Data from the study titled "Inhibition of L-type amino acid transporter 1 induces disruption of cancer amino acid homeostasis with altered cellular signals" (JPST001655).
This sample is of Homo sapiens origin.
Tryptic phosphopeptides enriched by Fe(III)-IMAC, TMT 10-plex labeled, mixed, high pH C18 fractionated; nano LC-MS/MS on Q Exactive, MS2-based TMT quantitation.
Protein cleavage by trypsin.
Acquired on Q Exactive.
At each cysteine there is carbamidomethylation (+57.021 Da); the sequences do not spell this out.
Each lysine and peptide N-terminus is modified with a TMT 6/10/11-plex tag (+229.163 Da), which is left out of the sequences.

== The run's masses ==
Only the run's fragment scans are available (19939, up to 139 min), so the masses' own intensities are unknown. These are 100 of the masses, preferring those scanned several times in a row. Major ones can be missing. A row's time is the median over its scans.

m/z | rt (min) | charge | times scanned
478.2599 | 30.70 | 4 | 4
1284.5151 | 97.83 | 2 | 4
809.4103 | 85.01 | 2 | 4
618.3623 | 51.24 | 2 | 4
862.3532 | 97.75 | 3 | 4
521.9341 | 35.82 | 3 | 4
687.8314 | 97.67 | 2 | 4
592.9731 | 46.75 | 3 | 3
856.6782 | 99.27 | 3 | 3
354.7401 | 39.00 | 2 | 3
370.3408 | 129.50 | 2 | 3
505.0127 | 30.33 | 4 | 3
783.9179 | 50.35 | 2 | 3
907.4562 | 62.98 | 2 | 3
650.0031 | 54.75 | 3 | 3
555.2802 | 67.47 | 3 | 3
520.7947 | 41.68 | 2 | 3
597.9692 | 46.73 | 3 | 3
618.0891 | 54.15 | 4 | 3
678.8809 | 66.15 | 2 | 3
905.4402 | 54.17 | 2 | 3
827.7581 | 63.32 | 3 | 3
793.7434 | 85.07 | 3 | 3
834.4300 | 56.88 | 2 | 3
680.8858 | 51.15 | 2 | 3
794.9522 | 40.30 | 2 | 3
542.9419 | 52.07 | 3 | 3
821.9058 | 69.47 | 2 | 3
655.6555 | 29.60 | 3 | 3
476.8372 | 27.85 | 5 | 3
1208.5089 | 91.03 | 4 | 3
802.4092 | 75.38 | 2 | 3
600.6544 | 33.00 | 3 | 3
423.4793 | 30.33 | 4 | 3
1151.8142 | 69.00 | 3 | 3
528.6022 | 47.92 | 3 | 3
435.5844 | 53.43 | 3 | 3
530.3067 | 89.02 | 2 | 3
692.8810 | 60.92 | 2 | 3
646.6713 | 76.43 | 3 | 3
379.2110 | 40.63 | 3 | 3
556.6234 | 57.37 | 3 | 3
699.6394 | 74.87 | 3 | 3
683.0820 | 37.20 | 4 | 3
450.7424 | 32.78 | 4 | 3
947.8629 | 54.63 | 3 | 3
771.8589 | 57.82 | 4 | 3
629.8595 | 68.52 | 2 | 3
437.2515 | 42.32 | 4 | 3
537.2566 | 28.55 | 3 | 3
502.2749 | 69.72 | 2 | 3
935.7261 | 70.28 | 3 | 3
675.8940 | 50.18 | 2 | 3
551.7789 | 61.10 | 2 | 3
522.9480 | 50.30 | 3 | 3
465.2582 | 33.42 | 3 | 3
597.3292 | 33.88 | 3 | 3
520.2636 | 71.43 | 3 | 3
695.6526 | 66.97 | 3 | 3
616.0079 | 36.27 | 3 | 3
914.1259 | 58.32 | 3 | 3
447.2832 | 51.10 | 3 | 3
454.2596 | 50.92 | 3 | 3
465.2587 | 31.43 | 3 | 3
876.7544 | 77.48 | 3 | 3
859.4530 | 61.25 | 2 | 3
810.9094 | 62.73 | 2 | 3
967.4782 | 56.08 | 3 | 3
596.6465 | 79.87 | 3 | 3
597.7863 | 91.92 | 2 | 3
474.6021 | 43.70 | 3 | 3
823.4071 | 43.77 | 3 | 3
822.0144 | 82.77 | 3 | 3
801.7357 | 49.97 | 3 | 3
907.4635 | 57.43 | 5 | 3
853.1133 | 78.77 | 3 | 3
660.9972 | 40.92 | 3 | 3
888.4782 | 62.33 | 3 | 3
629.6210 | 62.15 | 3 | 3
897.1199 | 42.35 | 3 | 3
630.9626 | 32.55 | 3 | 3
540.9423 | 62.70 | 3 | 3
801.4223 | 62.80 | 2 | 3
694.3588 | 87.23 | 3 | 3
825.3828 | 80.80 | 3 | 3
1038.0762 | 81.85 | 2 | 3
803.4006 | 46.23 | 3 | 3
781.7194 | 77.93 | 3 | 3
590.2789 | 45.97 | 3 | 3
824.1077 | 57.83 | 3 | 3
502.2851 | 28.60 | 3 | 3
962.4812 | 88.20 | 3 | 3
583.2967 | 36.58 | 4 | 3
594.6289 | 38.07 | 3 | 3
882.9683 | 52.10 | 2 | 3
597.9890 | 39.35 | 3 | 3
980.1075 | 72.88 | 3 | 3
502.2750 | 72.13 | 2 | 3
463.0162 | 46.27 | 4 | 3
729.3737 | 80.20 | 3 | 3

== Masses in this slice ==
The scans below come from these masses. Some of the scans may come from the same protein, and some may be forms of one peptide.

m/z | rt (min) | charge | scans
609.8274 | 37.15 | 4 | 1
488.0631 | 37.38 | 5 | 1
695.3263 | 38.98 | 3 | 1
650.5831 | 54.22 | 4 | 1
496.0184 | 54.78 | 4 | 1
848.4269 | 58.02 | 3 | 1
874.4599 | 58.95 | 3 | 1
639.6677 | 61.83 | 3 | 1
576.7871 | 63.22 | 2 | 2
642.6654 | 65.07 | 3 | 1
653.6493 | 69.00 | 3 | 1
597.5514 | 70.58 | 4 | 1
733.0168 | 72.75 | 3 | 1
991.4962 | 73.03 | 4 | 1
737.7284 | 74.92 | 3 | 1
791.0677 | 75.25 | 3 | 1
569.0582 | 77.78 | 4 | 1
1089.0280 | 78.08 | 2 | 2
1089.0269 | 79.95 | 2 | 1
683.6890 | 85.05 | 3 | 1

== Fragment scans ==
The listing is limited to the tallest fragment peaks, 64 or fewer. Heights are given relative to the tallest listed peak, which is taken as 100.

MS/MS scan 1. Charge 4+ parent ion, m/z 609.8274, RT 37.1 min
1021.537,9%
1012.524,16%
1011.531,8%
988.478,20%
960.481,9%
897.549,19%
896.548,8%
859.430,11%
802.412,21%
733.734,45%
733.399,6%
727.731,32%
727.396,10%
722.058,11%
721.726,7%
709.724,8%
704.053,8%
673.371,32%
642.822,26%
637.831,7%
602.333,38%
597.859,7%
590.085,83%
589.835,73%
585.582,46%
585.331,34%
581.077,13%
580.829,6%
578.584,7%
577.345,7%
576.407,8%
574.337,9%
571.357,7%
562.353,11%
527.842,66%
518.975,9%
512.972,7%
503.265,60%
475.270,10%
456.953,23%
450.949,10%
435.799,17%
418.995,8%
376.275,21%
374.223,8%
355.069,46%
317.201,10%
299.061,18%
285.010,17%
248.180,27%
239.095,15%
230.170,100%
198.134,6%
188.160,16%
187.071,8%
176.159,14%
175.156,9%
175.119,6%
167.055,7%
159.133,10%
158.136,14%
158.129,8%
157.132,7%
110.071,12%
Putative IDs:
1. SGEVAEGEARS[Phospho]PSHKK, 0.99
Fragment assignments:
110.071	imm H
230.170	whole tag
317.201	b1
374.223	b2
376.275	y1
435.799	y3 2+
475.270	a3
503.265	b3
527.842	y5 2+
562.353	y6-H3PO4 2+
574.337	a4
585.331	prec-H3PO4 4+
585.582	prec-H3PO4 4+ M+1
602.333	b4
642.822	b11-H3PO4 2+
673.371	b5
802.412	b6
859.430	b7
960.481	a8
988.478	b8

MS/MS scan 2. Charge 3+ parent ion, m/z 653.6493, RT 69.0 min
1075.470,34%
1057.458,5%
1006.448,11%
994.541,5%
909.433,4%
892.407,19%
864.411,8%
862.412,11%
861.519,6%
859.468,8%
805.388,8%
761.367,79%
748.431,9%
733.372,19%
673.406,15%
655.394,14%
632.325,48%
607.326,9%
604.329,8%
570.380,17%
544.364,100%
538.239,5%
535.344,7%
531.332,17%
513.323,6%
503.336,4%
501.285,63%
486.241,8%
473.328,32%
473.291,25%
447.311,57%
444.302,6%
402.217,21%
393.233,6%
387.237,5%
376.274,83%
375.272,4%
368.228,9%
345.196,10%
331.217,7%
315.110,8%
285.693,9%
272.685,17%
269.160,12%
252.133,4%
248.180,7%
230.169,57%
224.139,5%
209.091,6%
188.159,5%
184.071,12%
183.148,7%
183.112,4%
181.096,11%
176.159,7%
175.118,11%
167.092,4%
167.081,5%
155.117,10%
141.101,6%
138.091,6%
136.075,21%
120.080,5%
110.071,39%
Putative IDs:
1. DGVMEMNS[Phospho]IEPAK, 0.99
Fragment assignments:
230.169	whole tag
272.685	y3 2+
345.196	b1
376.274	y1
402.217	b2
447.311	y2
473.291	a3
501.285	b3
544.364	y3
604.329	a4
632.325	b4
655.394	y4-H2O
673.406	y4
733.372	a5
761.367	b5
864.411	a6
892.407	b6
1006.448	b7
1075.470	b8-H3PO4

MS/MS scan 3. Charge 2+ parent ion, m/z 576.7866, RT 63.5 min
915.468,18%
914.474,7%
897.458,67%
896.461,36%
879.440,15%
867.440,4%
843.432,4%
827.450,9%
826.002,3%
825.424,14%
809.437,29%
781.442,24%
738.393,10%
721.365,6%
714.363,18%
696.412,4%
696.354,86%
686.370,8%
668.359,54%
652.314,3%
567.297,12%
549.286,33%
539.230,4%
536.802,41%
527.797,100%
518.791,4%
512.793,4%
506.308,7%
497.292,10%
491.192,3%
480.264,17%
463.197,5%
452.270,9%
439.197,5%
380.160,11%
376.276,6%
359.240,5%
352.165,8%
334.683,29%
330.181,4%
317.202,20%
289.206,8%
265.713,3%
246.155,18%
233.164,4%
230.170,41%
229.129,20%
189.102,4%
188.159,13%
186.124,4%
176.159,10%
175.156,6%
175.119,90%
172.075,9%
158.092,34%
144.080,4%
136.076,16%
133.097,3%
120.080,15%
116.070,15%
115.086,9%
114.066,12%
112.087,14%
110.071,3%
Putative IDs:
1. SYS[Phospho]FIAR, 0.99
Fragment assignments:
112.087	imm R-NH3
120.080	imm F
136.076	imm Y
158.092	y1-NH3
175.119	y1
229.129	y2-NH3
230.170	whole tag
246.155	y2
289.206	a1
317.202	b1
359.240	y3
452.270	a2
480.264	b2
506.308	y4
527.797	prec-H3PO4 2+
549.286	b3-H3PO4
696.354	b4-H3PO4
738.393	y6-H3PO4
809.437	b5-H3PO4

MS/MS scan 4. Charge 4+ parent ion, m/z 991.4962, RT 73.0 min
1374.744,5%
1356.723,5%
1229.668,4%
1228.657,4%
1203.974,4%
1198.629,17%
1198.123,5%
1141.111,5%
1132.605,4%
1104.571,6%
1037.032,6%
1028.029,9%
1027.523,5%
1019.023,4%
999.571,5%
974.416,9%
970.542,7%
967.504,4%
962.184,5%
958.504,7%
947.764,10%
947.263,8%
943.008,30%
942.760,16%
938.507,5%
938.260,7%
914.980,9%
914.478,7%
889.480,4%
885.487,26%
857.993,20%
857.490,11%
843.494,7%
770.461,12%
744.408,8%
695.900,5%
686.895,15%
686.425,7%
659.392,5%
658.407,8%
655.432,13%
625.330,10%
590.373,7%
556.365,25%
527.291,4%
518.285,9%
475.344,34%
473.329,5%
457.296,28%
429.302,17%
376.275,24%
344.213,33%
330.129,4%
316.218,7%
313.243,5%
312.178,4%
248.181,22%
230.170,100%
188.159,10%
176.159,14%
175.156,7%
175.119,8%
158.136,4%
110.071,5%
Putative IDs:
1. NIVVDDITEQKPEPQDDGKS[Phospho]TES[Phospho]DVK, 0.85
2. NIVVDDITEQKPEPQDDGKS[Phospho]T[Phospho]ESDVK, 0.10
3. NIVVDDITEQKPEPQDDGKST[Phospho]ES[Phospho]DVK, 0.05
Fragment assignments, taking the likeliest candidate:
230.170	whole tag
316.218	a1
330.129	int. VDD
344.213	b1
376.275	y1
429.302	a2
457.296	b2
475.344	y2
556.365	b3
590.373	y3
655.432	b4
659.392	y4-H3PO4
770.461	b5
857.490	b11 2+
857.993	b11 2+ M+1
885.487	b6
889.480	y6-H3PO4
970.542	b13 2+
1198.123	b17 2+
1228.657	b9
1229.668	b9 M+1
1356.723	b10

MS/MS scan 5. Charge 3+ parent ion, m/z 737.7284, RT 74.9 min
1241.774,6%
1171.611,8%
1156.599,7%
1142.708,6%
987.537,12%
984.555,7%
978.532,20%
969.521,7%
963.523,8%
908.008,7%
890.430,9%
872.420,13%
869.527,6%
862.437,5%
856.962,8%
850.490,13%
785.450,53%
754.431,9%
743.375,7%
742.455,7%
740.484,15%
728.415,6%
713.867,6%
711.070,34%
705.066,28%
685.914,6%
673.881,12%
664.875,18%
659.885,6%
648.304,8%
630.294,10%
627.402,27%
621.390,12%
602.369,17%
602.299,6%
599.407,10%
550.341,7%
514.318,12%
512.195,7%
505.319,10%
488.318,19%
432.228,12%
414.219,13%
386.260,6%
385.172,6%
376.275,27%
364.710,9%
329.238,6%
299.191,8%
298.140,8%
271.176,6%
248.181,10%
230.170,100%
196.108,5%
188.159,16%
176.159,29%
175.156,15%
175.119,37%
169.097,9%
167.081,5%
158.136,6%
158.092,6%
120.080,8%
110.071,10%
Putative IDs:
1. S[Phospho]DSELEVKPAESLLR, 0.95
2. SDS[Phospho]ELEVKPAESLLR, 0.05
Fragment assignments, taking the likeliest candidate:
158.092	y1-NH3
175.119	y1
230.170	whole tag
271.176	y2-NH3
298.140	int. PAE
385.172	int. PAES
414.219	b2-H3PO4
488.318	y4
512.195	b2
621.390	y9 2+
630.294	b4-H3PO4
664.875	b8-H3PO4 2+
685.914	y10 2+
705.066	prec-H3PO4 3+
713.867	b8 2+
742.455	y11 2+
743.375	b5-H3PO4
785.450	y7
850.490	y13 2+
856.962	b12-H3PO4 2+
862.437	b11 2+
872.420	b6-H3PO4
908.008	y14 2+
1142.708	y8
1241.774	y9

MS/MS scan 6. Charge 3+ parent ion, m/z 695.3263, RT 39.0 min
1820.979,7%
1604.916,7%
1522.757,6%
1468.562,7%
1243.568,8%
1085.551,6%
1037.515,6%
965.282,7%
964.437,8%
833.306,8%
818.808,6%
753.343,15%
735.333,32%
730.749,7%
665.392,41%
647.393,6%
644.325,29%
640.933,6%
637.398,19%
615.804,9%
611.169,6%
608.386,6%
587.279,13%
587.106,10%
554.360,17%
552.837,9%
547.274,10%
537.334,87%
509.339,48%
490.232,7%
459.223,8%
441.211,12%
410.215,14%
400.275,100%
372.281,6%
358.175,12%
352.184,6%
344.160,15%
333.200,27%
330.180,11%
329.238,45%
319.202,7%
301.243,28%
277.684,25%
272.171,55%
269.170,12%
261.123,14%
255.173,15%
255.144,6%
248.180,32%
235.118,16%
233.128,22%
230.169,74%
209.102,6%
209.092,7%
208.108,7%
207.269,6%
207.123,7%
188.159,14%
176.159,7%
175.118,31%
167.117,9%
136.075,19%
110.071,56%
Putative IDs:
1. VAHQPPYTQPHCS[Phospho]PR, 0.95
Fragment assignments:
110.071	imm H
136.075	imm Y
175.118	y1
207.123	int. PH-CO
209.102	int. AH
230.169	whole tag
233.128	int. PY-CO
235.118	int. PH
255.144	y2-NH3
261.123	int. PY
269.170	b3 2+
272.171	y2
301.243	a1
329.238	b1
333.200	b4 2+
358.175	int. PPY
372.281	a2
400.275	b2
459.223	int. PPYT
490.232	int. PYTQ
509.339	a3
537.334	b3
587.279	int. PPYTQ
637.398	a4
665.392	b4
735.333	y6-H3PO4
833.306	y6
964.437	y8-H3PO4

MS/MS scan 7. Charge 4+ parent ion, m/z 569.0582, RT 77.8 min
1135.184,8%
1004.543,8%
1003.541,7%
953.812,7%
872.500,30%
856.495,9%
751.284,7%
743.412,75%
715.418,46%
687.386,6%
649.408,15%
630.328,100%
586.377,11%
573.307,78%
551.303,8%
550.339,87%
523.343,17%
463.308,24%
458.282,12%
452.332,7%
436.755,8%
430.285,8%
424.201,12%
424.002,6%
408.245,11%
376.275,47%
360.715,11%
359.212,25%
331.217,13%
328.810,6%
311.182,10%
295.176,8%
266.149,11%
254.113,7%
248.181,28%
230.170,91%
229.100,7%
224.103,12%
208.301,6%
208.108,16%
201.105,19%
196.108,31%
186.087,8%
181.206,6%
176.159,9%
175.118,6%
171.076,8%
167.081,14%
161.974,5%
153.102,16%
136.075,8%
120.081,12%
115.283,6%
Putative IDs:
1. EVDGLLTSEPMGS[Dehydrated]PVSSK, 0.85
Fragment assignments:
167.081	int. S[Dehydrated]P
201.105	int. PM-CO
224.103	int. GS[Dehydrated]P
229.100	int. PM
230.170	whole tag
266.149	int. S[Dehydrated]PV
331.217	a1
359.212	b1
376.275	y1
408.245	y6 2+
430.285	a2
436.755	y7 2+
458.282	b2
463.308	y2
550.339	y3
573.307	b3
630.328	b4
649.408	y4
715.418	a5
743.412	b5
856.495	b6
872.500	y7
1003.541	y8
1004.543	y8 M+1

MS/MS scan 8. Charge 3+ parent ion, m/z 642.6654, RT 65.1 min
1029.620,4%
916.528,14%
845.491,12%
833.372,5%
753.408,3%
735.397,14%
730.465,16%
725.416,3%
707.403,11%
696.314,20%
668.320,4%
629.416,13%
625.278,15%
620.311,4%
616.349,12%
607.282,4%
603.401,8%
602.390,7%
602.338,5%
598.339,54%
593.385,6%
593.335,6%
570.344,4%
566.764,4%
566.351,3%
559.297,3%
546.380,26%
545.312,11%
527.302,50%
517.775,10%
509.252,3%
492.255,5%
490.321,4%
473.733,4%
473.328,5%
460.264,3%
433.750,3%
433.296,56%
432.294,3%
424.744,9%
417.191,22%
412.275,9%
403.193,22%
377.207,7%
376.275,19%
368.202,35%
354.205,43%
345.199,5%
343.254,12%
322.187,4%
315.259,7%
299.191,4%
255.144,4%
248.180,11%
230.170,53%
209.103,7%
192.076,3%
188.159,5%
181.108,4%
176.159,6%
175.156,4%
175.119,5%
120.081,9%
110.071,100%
Putative IDs:
1. IS[Phospho]DAHLADTM[Oxidation]IGK, 0.99
Fragment assignments:
110.071	imm H
181.108	int. AH-CO
209.103	int. AH
230.170	whole tag
315.259	a1
322.187	int. AHL
343.254	b1
368.202	b5-H3PO4 2+
376.275	y1
412.275	b2-H3PO4
417.191	b5 2+
424.744	b6-H3PO4 2+
433.296	y2
460.264	b7-H3PO4 2+
473.733	b6 2+
509.252	b7 2+
517.775	b8-H3PO4 2+
527.302	b3-H3PO4
546.380	y3
566.764	b8 2+
598.339	b4-H3PO4
625.278	b3
629.416	y4-CH4SO
668.320	a4
696.314	b4
730.465	y5-CH4SO
735.397	b5-H3PO4
833.372	b5
845.491	y6-CH4SO
916.528	y7-CH4SO

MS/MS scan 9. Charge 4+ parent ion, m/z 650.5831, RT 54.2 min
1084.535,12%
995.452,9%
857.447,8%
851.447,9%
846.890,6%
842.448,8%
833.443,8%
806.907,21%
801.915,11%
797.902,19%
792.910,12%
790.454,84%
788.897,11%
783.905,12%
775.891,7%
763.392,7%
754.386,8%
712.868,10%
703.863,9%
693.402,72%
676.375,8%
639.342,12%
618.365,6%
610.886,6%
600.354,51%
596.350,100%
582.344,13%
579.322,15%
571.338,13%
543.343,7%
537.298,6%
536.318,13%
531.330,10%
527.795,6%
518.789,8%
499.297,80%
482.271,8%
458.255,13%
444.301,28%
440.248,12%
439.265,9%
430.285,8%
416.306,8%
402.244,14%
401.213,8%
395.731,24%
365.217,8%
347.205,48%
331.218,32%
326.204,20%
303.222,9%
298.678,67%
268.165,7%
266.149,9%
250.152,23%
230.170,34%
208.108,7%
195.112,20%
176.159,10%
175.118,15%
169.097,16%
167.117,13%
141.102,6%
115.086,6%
Putative IDs:
1. TLSSPS[Phospho]NRPSGETSVPPPPAVGR, 0.50
2. TLSS[Phospho]PSNRPSGETSVPPPPAVGR, 0.40
Fragment assignments, taking the likeliest candidate:
141.102	int. PA-CO
167.117	int. PP-CO
169.097	int. PA
175.118	y1
195.112	int. PP
230.170	whole tag
250.152	y5 2+
266.149	int. PPA
268.165	int. PAV
298.678	y6 2+
303.222	a1
331.218	b1
347.205	y7 2+
365.217	int. PPAV
395.731	y8 2+
402.244	y4
416.306	a2
444.301	b2
482.271	y5-NH3
499.297	y5
527.795	b8-H3PO4 2+
531.330	b3
579.322	y6-NH3
596.350	y6
600.354	b4-H2O
618.365	b4
676.375	y7-NH3
693.402	y7
712.868	b12-H3PO4 2+
763.392	b13-H3PO4 2+
790.454	y8
806.907	b14-H3PO4 2+
846.890	b14-H2O 2+

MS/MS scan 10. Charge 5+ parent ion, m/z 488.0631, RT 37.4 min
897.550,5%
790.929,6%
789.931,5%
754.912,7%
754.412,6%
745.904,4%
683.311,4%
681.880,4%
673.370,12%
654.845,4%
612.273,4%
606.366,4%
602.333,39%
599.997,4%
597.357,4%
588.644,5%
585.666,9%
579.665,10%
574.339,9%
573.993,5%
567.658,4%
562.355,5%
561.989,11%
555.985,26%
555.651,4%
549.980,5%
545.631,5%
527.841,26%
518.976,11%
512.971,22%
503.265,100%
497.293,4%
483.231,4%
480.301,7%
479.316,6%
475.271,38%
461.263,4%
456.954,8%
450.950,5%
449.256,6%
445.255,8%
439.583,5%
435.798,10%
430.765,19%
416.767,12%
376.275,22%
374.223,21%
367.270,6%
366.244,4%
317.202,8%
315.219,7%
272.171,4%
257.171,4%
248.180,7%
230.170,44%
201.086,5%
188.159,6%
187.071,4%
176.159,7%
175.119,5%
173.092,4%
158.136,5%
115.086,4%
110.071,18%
Same neutral mass as scan 1, at another charge and at about the same time. The peaks in common include scan 1's b1, b2, b3, b4, b5, y1, y3 2+ and y5 2+.
Putative IDs:
1. SGEVAEGEARS[Phospho]PSHKK, 0.98
Fragment assignments:
110.071	imm H
173.092	int. AE-CO
187.071	int. GE
201.086	int. AE
230.170	whole tag
317.202	b1
367.270	y2 2+
374.223	b2
376.275	y1
435.798	y3 2+
475.271	a3
479.316	y4 2+
503.265	b3
527.841	y5 2+
545.631	y10 3+
562.355	y6-H3PO4 2+
574.339	a4
588.644	y11 3+
602.333	b4
673.370	b5

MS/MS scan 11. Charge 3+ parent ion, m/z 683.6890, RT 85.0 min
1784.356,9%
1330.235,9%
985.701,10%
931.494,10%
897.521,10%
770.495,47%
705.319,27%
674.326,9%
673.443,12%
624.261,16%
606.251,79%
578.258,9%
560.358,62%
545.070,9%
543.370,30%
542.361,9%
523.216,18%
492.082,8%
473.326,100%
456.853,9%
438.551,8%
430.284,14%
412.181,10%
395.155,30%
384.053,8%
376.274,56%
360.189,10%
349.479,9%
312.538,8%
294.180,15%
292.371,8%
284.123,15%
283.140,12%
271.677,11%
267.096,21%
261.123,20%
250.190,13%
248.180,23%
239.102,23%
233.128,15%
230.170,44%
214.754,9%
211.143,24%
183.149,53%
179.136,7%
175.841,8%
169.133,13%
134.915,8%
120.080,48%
Putative IDs: not identified

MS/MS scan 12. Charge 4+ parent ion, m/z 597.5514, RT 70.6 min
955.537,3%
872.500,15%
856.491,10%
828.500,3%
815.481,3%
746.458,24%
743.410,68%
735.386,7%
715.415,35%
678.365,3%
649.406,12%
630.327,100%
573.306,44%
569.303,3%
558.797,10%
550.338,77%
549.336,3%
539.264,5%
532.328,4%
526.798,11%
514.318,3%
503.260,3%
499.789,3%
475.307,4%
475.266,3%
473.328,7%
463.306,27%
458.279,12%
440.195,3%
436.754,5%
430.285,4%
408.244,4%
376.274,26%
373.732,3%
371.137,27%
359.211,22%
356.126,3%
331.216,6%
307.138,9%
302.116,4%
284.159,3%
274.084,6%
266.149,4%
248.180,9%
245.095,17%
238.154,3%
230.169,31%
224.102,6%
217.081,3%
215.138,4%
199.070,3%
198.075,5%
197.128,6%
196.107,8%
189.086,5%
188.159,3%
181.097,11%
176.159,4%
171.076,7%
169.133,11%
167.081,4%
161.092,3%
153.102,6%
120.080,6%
Against scan 7, this peptide measures about 113.97 Da heavier. Recurring here: scan 7's b3, b4, b5, b6, y1, y2, y3 and y4.
Putative IDs:
1. EVDGLLTSEPM[Oxidation]GS[Phospho]PVSSK, 0.99
Fragment assignments:
161.092	int. TS-CO
169.133	int. PV-CO
171.076	int. TS-H2O
189.086	int. TS
197.128	int. PV
199.070	int. SE-H2O
215.138	int. LT
217.081	int. SE
230.169	whole tag
245.095	int. PM[Oxidation]
266.149	int. PVS-H2O
284.159	int. PVS
302.116	int. PM[Oxidation]G
331.216	a1
359.211	b1
373.732	y5 2+
376.274	y1
408.244	y6-H3PO4 2+
430.285	a2
436.754	y7-H3PO4 2+
458.279	b2
463.306	y2
532.328	y3-H2O
550.338	y3
558.797	y9-H3PO4 2+
573.306	b3
630.327	b4
649.406	y4
715.415	a5
743.410	b5
746.458	y5
815.481	y6-H3PO4
828.500	a6
856.491	b6
872.500	y7-H3PO4

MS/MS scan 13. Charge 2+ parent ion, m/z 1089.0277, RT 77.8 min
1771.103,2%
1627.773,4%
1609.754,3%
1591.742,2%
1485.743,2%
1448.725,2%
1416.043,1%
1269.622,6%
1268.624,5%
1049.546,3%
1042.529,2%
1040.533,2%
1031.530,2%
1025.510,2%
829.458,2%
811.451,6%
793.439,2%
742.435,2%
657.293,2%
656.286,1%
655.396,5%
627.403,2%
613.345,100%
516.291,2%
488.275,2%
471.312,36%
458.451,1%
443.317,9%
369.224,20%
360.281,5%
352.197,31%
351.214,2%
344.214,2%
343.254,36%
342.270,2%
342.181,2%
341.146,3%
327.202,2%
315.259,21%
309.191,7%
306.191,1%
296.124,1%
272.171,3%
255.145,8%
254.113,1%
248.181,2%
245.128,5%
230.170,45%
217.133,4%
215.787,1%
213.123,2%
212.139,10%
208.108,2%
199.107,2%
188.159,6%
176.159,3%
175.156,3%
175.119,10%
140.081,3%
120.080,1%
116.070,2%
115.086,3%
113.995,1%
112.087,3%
Putative IDs:
1. LQPSSS[Phospho]PENSLDPFPPR, 0.95
Fragment assignments:
112.087	imm R-NH3
120.080	imm F
175.119	y1
217.133	int. PF-CO
230.170	whole tag
245.128	int. PF
255.145	y2-NH3
272.171	y2
315.259	a1
341.146	int. PEN
342.181	int. PFP
343.254	b1
351.214	y3-H2O
352.197	y3-NH3
369.224	y3
443.317	a2
471.312	b2
516.291	y4
613.345	y5
627.403	a4
655.396	b4
656.286	int. PENSLD
742.435	b5
811.451	b6-H3PO4
1025.510	y9-NH3
1042.529	y9
1268.624	y11
1269.622	y11 M+1

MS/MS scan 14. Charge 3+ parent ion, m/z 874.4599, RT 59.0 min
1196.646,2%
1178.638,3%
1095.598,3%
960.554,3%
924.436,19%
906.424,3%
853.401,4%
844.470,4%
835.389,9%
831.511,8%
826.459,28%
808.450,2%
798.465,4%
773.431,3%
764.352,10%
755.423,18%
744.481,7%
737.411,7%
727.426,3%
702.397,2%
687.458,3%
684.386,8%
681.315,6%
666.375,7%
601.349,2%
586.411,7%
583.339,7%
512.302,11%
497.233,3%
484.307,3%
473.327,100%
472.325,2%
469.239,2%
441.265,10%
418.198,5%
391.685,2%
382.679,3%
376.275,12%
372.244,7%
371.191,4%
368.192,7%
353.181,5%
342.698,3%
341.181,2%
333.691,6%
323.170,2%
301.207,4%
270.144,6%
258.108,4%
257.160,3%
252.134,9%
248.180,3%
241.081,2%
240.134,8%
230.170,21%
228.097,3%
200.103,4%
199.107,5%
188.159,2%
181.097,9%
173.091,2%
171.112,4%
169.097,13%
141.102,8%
Putative IDs:
1. AAS[Phospho]AATAAPTATPAAQESGTIPK, 0.99
Fragment assignments:
141.102	int. AP-CO
169.097	int. AP
171.112	int. PT-CO
173.091	int. AT
181.097	int. PT-H2O
199.107	int. PT
200.103	int. AQ
230.170	whole tag
240.134	int. AAP
252.134	int. APT-H2O
258.108	int. QE
270.144	int. APT
301.207	b1
341.181	int. TAAP
368.192	int. PAAQ
371.191	int. PTAT
372.244	b2
376.275	y1
441.265	b3-H3PO4
473.327	y2
497.233	int. PAAQE
512.302	b4-H3PO4
583.339	b5-H3PO4
586.411	y3
681.315	b5
684.386	b6-H3PO4
687.458	y4
744.481	y5
755.423	b7-H3PO4
764.352	b6-H2O
826.459	b8-H3PO4
831.511	y6
835.389	b7-H2O
853.401	b7
906.424	b8-H2O
924.436	b8
960.554	y7
1095.598	b11-H3PO4
1196.646	b12-H3PO4

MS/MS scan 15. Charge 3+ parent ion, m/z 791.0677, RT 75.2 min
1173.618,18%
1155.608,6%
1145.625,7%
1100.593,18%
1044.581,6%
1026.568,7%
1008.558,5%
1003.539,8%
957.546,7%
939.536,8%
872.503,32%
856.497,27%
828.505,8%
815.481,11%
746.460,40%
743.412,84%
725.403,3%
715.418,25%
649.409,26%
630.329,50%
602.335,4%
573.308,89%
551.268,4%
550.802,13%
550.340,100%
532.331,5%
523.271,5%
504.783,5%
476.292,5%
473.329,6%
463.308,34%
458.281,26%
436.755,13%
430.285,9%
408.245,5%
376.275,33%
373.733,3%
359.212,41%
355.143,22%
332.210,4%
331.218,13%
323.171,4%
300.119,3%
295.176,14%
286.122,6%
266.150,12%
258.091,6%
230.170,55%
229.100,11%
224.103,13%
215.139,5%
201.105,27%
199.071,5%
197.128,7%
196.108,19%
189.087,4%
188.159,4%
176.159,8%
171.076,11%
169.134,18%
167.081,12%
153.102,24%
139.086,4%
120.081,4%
Against scan 12, the neutral mass is about 16.00 Da lighter. The peaks in common include that scan's b5, b6, y1, y2, y3, y4, y5 and y5 2+.
Putative IDs:
1. EVDGLLTSEPMGS[Phospho]PVSSK, 0.99
Fragment assignments:
169.134	int. PV-CO
171.076	int. TS-H2O
189.087	int. TS
197.128	int. PV
201.105	int. PM-CO
215.139	int. LT
229.100	int. PM
230.170	whole tag
286.122	int. PMG
331.218	a1
359.212	b1
373.733	y5 2+
376.275	y1
408.245	y6-H3PO4 2+
430.285	a2
436.755	y7-H3PO4 2+
458.281	b2
463.308	y2
532.331	y3-H2O
550.340	y3
550.802	y9-H3PO4 2+
551.268	y8 2+
573.308	b3
602.335	a4
630.329	b4
649.409	y4
715.418	a5
725.403	b5-H2O
743.412	b5
746.460	y5
815.481	y6-H3PO4
828.505	a6
856.497	b6
872.503	y7-H3PO4
939.536	b7-H2O
957.546	b7
1003.539	y8-H3PO4
1026.568	b8-H2O
1044.581	b8
1100.593	y9-H3PO4
1145.625	a9
1155.608	b9-H2O
1173.618	b9

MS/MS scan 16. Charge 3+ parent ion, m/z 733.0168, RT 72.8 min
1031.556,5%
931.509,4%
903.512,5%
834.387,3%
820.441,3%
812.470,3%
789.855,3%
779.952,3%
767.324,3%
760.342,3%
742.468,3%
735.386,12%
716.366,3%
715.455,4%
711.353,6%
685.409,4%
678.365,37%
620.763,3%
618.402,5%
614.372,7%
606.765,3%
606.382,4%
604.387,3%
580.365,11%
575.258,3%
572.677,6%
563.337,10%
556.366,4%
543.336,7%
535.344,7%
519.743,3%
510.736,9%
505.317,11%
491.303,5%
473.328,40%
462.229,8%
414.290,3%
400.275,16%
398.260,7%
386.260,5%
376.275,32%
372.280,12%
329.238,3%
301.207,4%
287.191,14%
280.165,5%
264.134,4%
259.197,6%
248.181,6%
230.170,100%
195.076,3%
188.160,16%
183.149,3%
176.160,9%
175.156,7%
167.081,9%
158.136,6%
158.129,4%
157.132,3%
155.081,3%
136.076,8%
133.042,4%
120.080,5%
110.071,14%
Putative IDs: no peptide assigned

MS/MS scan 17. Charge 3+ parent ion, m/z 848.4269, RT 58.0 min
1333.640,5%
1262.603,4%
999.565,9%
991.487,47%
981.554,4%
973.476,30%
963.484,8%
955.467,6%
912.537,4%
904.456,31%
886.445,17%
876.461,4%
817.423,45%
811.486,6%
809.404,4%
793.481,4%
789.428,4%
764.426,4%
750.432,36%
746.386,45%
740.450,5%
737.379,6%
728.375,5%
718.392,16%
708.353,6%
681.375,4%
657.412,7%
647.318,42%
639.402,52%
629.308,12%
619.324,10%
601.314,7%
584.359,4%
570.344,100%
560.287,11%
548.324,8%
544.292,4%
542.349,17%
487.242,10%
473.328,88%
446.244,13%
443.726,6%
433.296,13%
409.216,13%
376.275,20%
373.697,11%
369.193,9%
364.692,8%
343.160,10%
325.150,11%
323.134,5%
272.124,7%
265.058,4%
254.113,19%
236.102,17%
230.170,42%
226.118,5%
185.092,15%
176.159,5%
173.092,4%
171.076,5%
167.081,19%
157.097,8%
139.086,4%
Putative IDs:
1. TDNSVASSPSSAISTATPS[Phospho]PK, 0.99
Fragment assignments:
157.097	int. SP-CO
167.081	int. SP-H2O
173.092	int. TA
185.092	int. SP
230.170	whole tag
254.113	int. SSP-H2O
265.058	int. PS[Phospho]
272.124	int. SSP
343.160	int. ASSP
369.193	y4 2+
376.275	y1
446.244	b2
473.328	y2
542.349	y3-H3PO4
560.287	b3
619.324	a4
629.308	b4-H2O
639.402	y4-H3PO4
647.318	b4
718.392	a5
737.379	y4
740.450	y5-H3PO4
746.386	b5
789.428	a6
811.486	y6-H3PO4
817.423	b6
876.461	a7
886.445	b7-H2O
904.456	b7
912.537	y7-H3PO4
973.476	b8-H2O
991.487	b8
999.565	y8-H3PO4
1262.603	b11
1333.640	b12

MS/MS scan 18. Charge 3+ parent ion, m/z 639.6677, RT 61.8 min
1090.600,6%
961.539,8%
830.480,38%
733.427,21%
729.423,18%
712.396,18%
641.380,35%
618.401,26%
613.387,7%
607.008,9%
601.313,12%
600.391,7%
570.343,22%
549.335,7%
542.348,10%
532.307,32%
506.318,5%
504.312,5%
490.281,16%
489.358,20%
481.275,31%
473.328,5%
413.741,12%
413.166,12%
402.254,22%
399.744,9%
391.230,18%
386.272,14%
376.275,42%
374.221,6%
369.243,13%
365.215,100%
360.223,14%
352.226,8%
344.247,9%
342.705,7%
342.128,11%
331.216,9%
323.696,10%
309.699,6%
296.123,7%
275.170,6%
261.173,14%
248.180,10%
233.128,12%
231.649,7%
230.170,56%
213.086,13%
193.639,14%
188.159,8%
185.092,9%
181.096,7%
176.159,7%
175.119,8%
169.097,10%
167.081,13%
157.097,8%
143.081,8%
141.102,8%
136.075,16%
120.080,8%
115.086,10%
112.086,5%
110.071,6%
Putative IDs:
1. RYPT[Phospho]PYPDELK, 0.99
Fragment assignments:
112.086	imm R-NH3
136.075	imm Y
185.092	int. PD-CO
193.639	b1 2+
213.086	int. PD
230.170	whole tag
275.170	b2 2+
323.696	b3 2+
342.128	int. PDE
365.215	b4-H3PO4 2+
376.275	y1
386.272	b1
413.741	b5-H3PO4 2+
489.358	y2
532.307	b2-NH3
549.335	b2
600.391	y3-H2O
601.313	b8-H3PO4 2+
607.008	prec-H3PO4 3+
618.401	y3
729.423	b4-H3PO4
733.427	y4
830.480	y5
1090.600	y7

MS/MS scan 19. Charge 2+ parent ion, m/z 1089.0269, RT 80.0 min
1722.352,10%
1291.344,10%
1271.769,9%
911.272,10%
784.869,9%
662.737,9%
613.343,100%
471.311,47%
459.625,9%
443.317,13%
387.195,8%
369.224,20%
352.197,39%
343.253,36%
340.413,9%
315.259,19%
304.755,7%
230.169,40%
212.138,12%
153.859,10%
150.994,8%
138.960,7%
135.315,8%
Putative IDs:
1. LQPSSS[Phospho]PENSLDPFPPR, 0.30
2. LQPS[Phospho]SSPENSLDPFPPR, 0.25
3. LQPSS[Phospho]SPENSLDPFPPR, 0.20
4. LQPSSSPENS[Phospho]LDPFPPR, 0.05
Fragment assignments, taking the likeliest candidate:
230.169	whole tag
315.259	a1
343.253	b1
352.197	y3-NH3
369.224	y3
443.317	a2
471.311	b2
613.343	y5

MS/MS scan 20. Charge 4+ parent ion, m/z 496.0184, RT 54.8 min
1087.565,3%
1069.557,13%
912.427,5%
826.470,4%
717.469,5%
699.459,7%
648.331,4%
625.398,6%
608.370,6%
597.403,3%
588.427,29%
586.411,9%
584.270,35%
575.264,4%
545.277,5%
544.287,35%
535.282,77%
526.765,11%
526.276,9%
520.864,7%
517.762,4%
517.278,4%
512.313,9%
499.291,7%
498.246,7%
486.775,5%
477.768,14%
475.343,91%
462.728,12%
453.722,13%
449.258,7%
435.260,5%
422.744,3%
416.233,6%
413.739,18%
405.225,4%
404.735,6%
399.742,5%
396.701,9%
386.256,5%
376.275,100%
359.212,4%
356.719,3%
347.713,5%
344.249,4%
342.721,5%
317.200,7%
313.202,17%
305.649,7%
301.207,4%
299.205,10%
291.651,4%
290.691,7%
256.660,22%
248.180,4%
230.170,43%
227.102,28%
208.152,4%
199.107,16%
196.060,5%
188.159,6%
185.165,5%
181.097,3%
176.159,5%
Putative IDs:
1. RGS[Phospho]LSNAGDPEIVK, 0.99
Fragment assignments:
199.107	int. PE-CO
227.102	int. PE
230.170	whole tag
256.660	b3-H3PO4 2+
305.649	b3 2+
313.202	b4-H3PO4 2+
356.719	b5-H3PO4 2+
376.275	y1
396.701	b5-H2O 2+
413.739	b6-H3PO4 2+
449.258	b7-H3PO4 2+
453.722	b6-H2O 2+
462.728	b6 2+
475.343	y2
477.768	b8-H3PO4 2+
498.246	b7 2+
512.313	b3-H3PO4
535.282	b9-H3PO4 2+
575.264	b9-H2O 2+
584.270	b9 2+
588.427	y3
625.398	b4-H3PO4
648.331	b11-H3PO4 2+
699.459	y4-H2O
717.469	y4
826.470	b6-H3PO4
1069.557	b9-H3PO4

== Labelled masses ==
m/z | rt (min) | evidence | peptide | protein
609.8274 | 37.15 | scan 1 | SGEVAEGEARS[Phospho]PSHKK | CBX4
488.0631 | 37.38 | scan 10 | SGEVAEGEARS[Phospho]PSHKK | CBX4
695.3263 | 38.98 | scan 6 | VAHQPPYTQPHCS[Phospho]PR | ERBIN
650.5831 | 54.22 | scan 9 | TLSSPS[Phospho]NRPSGETSVPPPPAVGR (site uncertain) | ATXN2L
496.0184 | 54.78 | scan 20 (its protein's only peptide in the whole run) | RGS[Phospho]LSNAGDPEIVK | NRDC (rests on one peptide)
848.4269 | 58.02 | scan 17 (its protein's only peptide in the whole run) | TDNSVASSPSSAISTATPS[Phospho]PK | KDM6A (rests on one peptide)
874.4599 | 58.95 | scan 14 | AAS[Phospho]AATAAPTATPAAQESGTIPK | AGPS
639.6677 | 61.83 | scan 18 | RYPT[Phospho]PYPDELK | ERBIN
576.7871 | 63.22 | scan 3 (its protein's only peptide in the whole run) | SYS[Phospho]FIAR | CHERP (rests on one peptide)
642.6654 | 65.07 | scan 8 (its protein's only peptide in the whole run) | IS[Phospho]DAHLADTM[Oxidation]IGK | SPIN1 (rests on one peptide)
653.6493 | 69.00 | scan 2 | DGVMEMNS[Phospho]IEPAK | SLC2A3
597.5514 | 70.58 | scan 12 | EVDGLLTSEPM[Oxidation]GS[Phospho]PVSSK | ATXN2L
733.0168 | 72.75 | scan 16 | unknown | -
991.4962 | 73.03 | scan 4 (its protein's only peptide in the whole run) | NIVVDDITEQKPEPQDDGKS[Phospho]TES[Phospho]DVK (site uncertain) | LAS1L (rests on one peptide)
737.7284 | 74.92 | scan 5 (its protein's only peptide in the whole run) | S[Phospho]DSELEVKPAESLLR (site uncertain) | LPIN2 (rests on one peptide)
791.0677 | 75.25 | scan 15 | EVDGLLTSEPMGS[Phospho]PVSSK | ATXN2L
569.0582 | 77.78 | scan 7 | EVDGLLTSEPMGS[Dehydrated]PVSSK | ATXN2L
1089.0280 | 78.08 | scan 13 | LQPSSS[Phospho]PENSLDPFPPR | ATXN2L
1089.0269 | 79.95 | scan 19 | LQPSSS[Phospho]PENSLDPFPPR (site uncertain) | ATXN2L
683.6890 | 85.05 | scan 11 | unknown | -

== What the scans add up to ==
- Scans 6 and 18: 2 peptides of Erbin (ERBIN, Q96RT1). These scans cover residues 482-492 and 1298-1312 of its 1412 residues.
- Scans 7, 9, 12, 13, 15 and 19: 3 peptides of Ataxin-2-like protein (ATXN2L, Q8WWM7). These scans cover residues 421-443, 554-570 and 582-599 of its 1075 residues.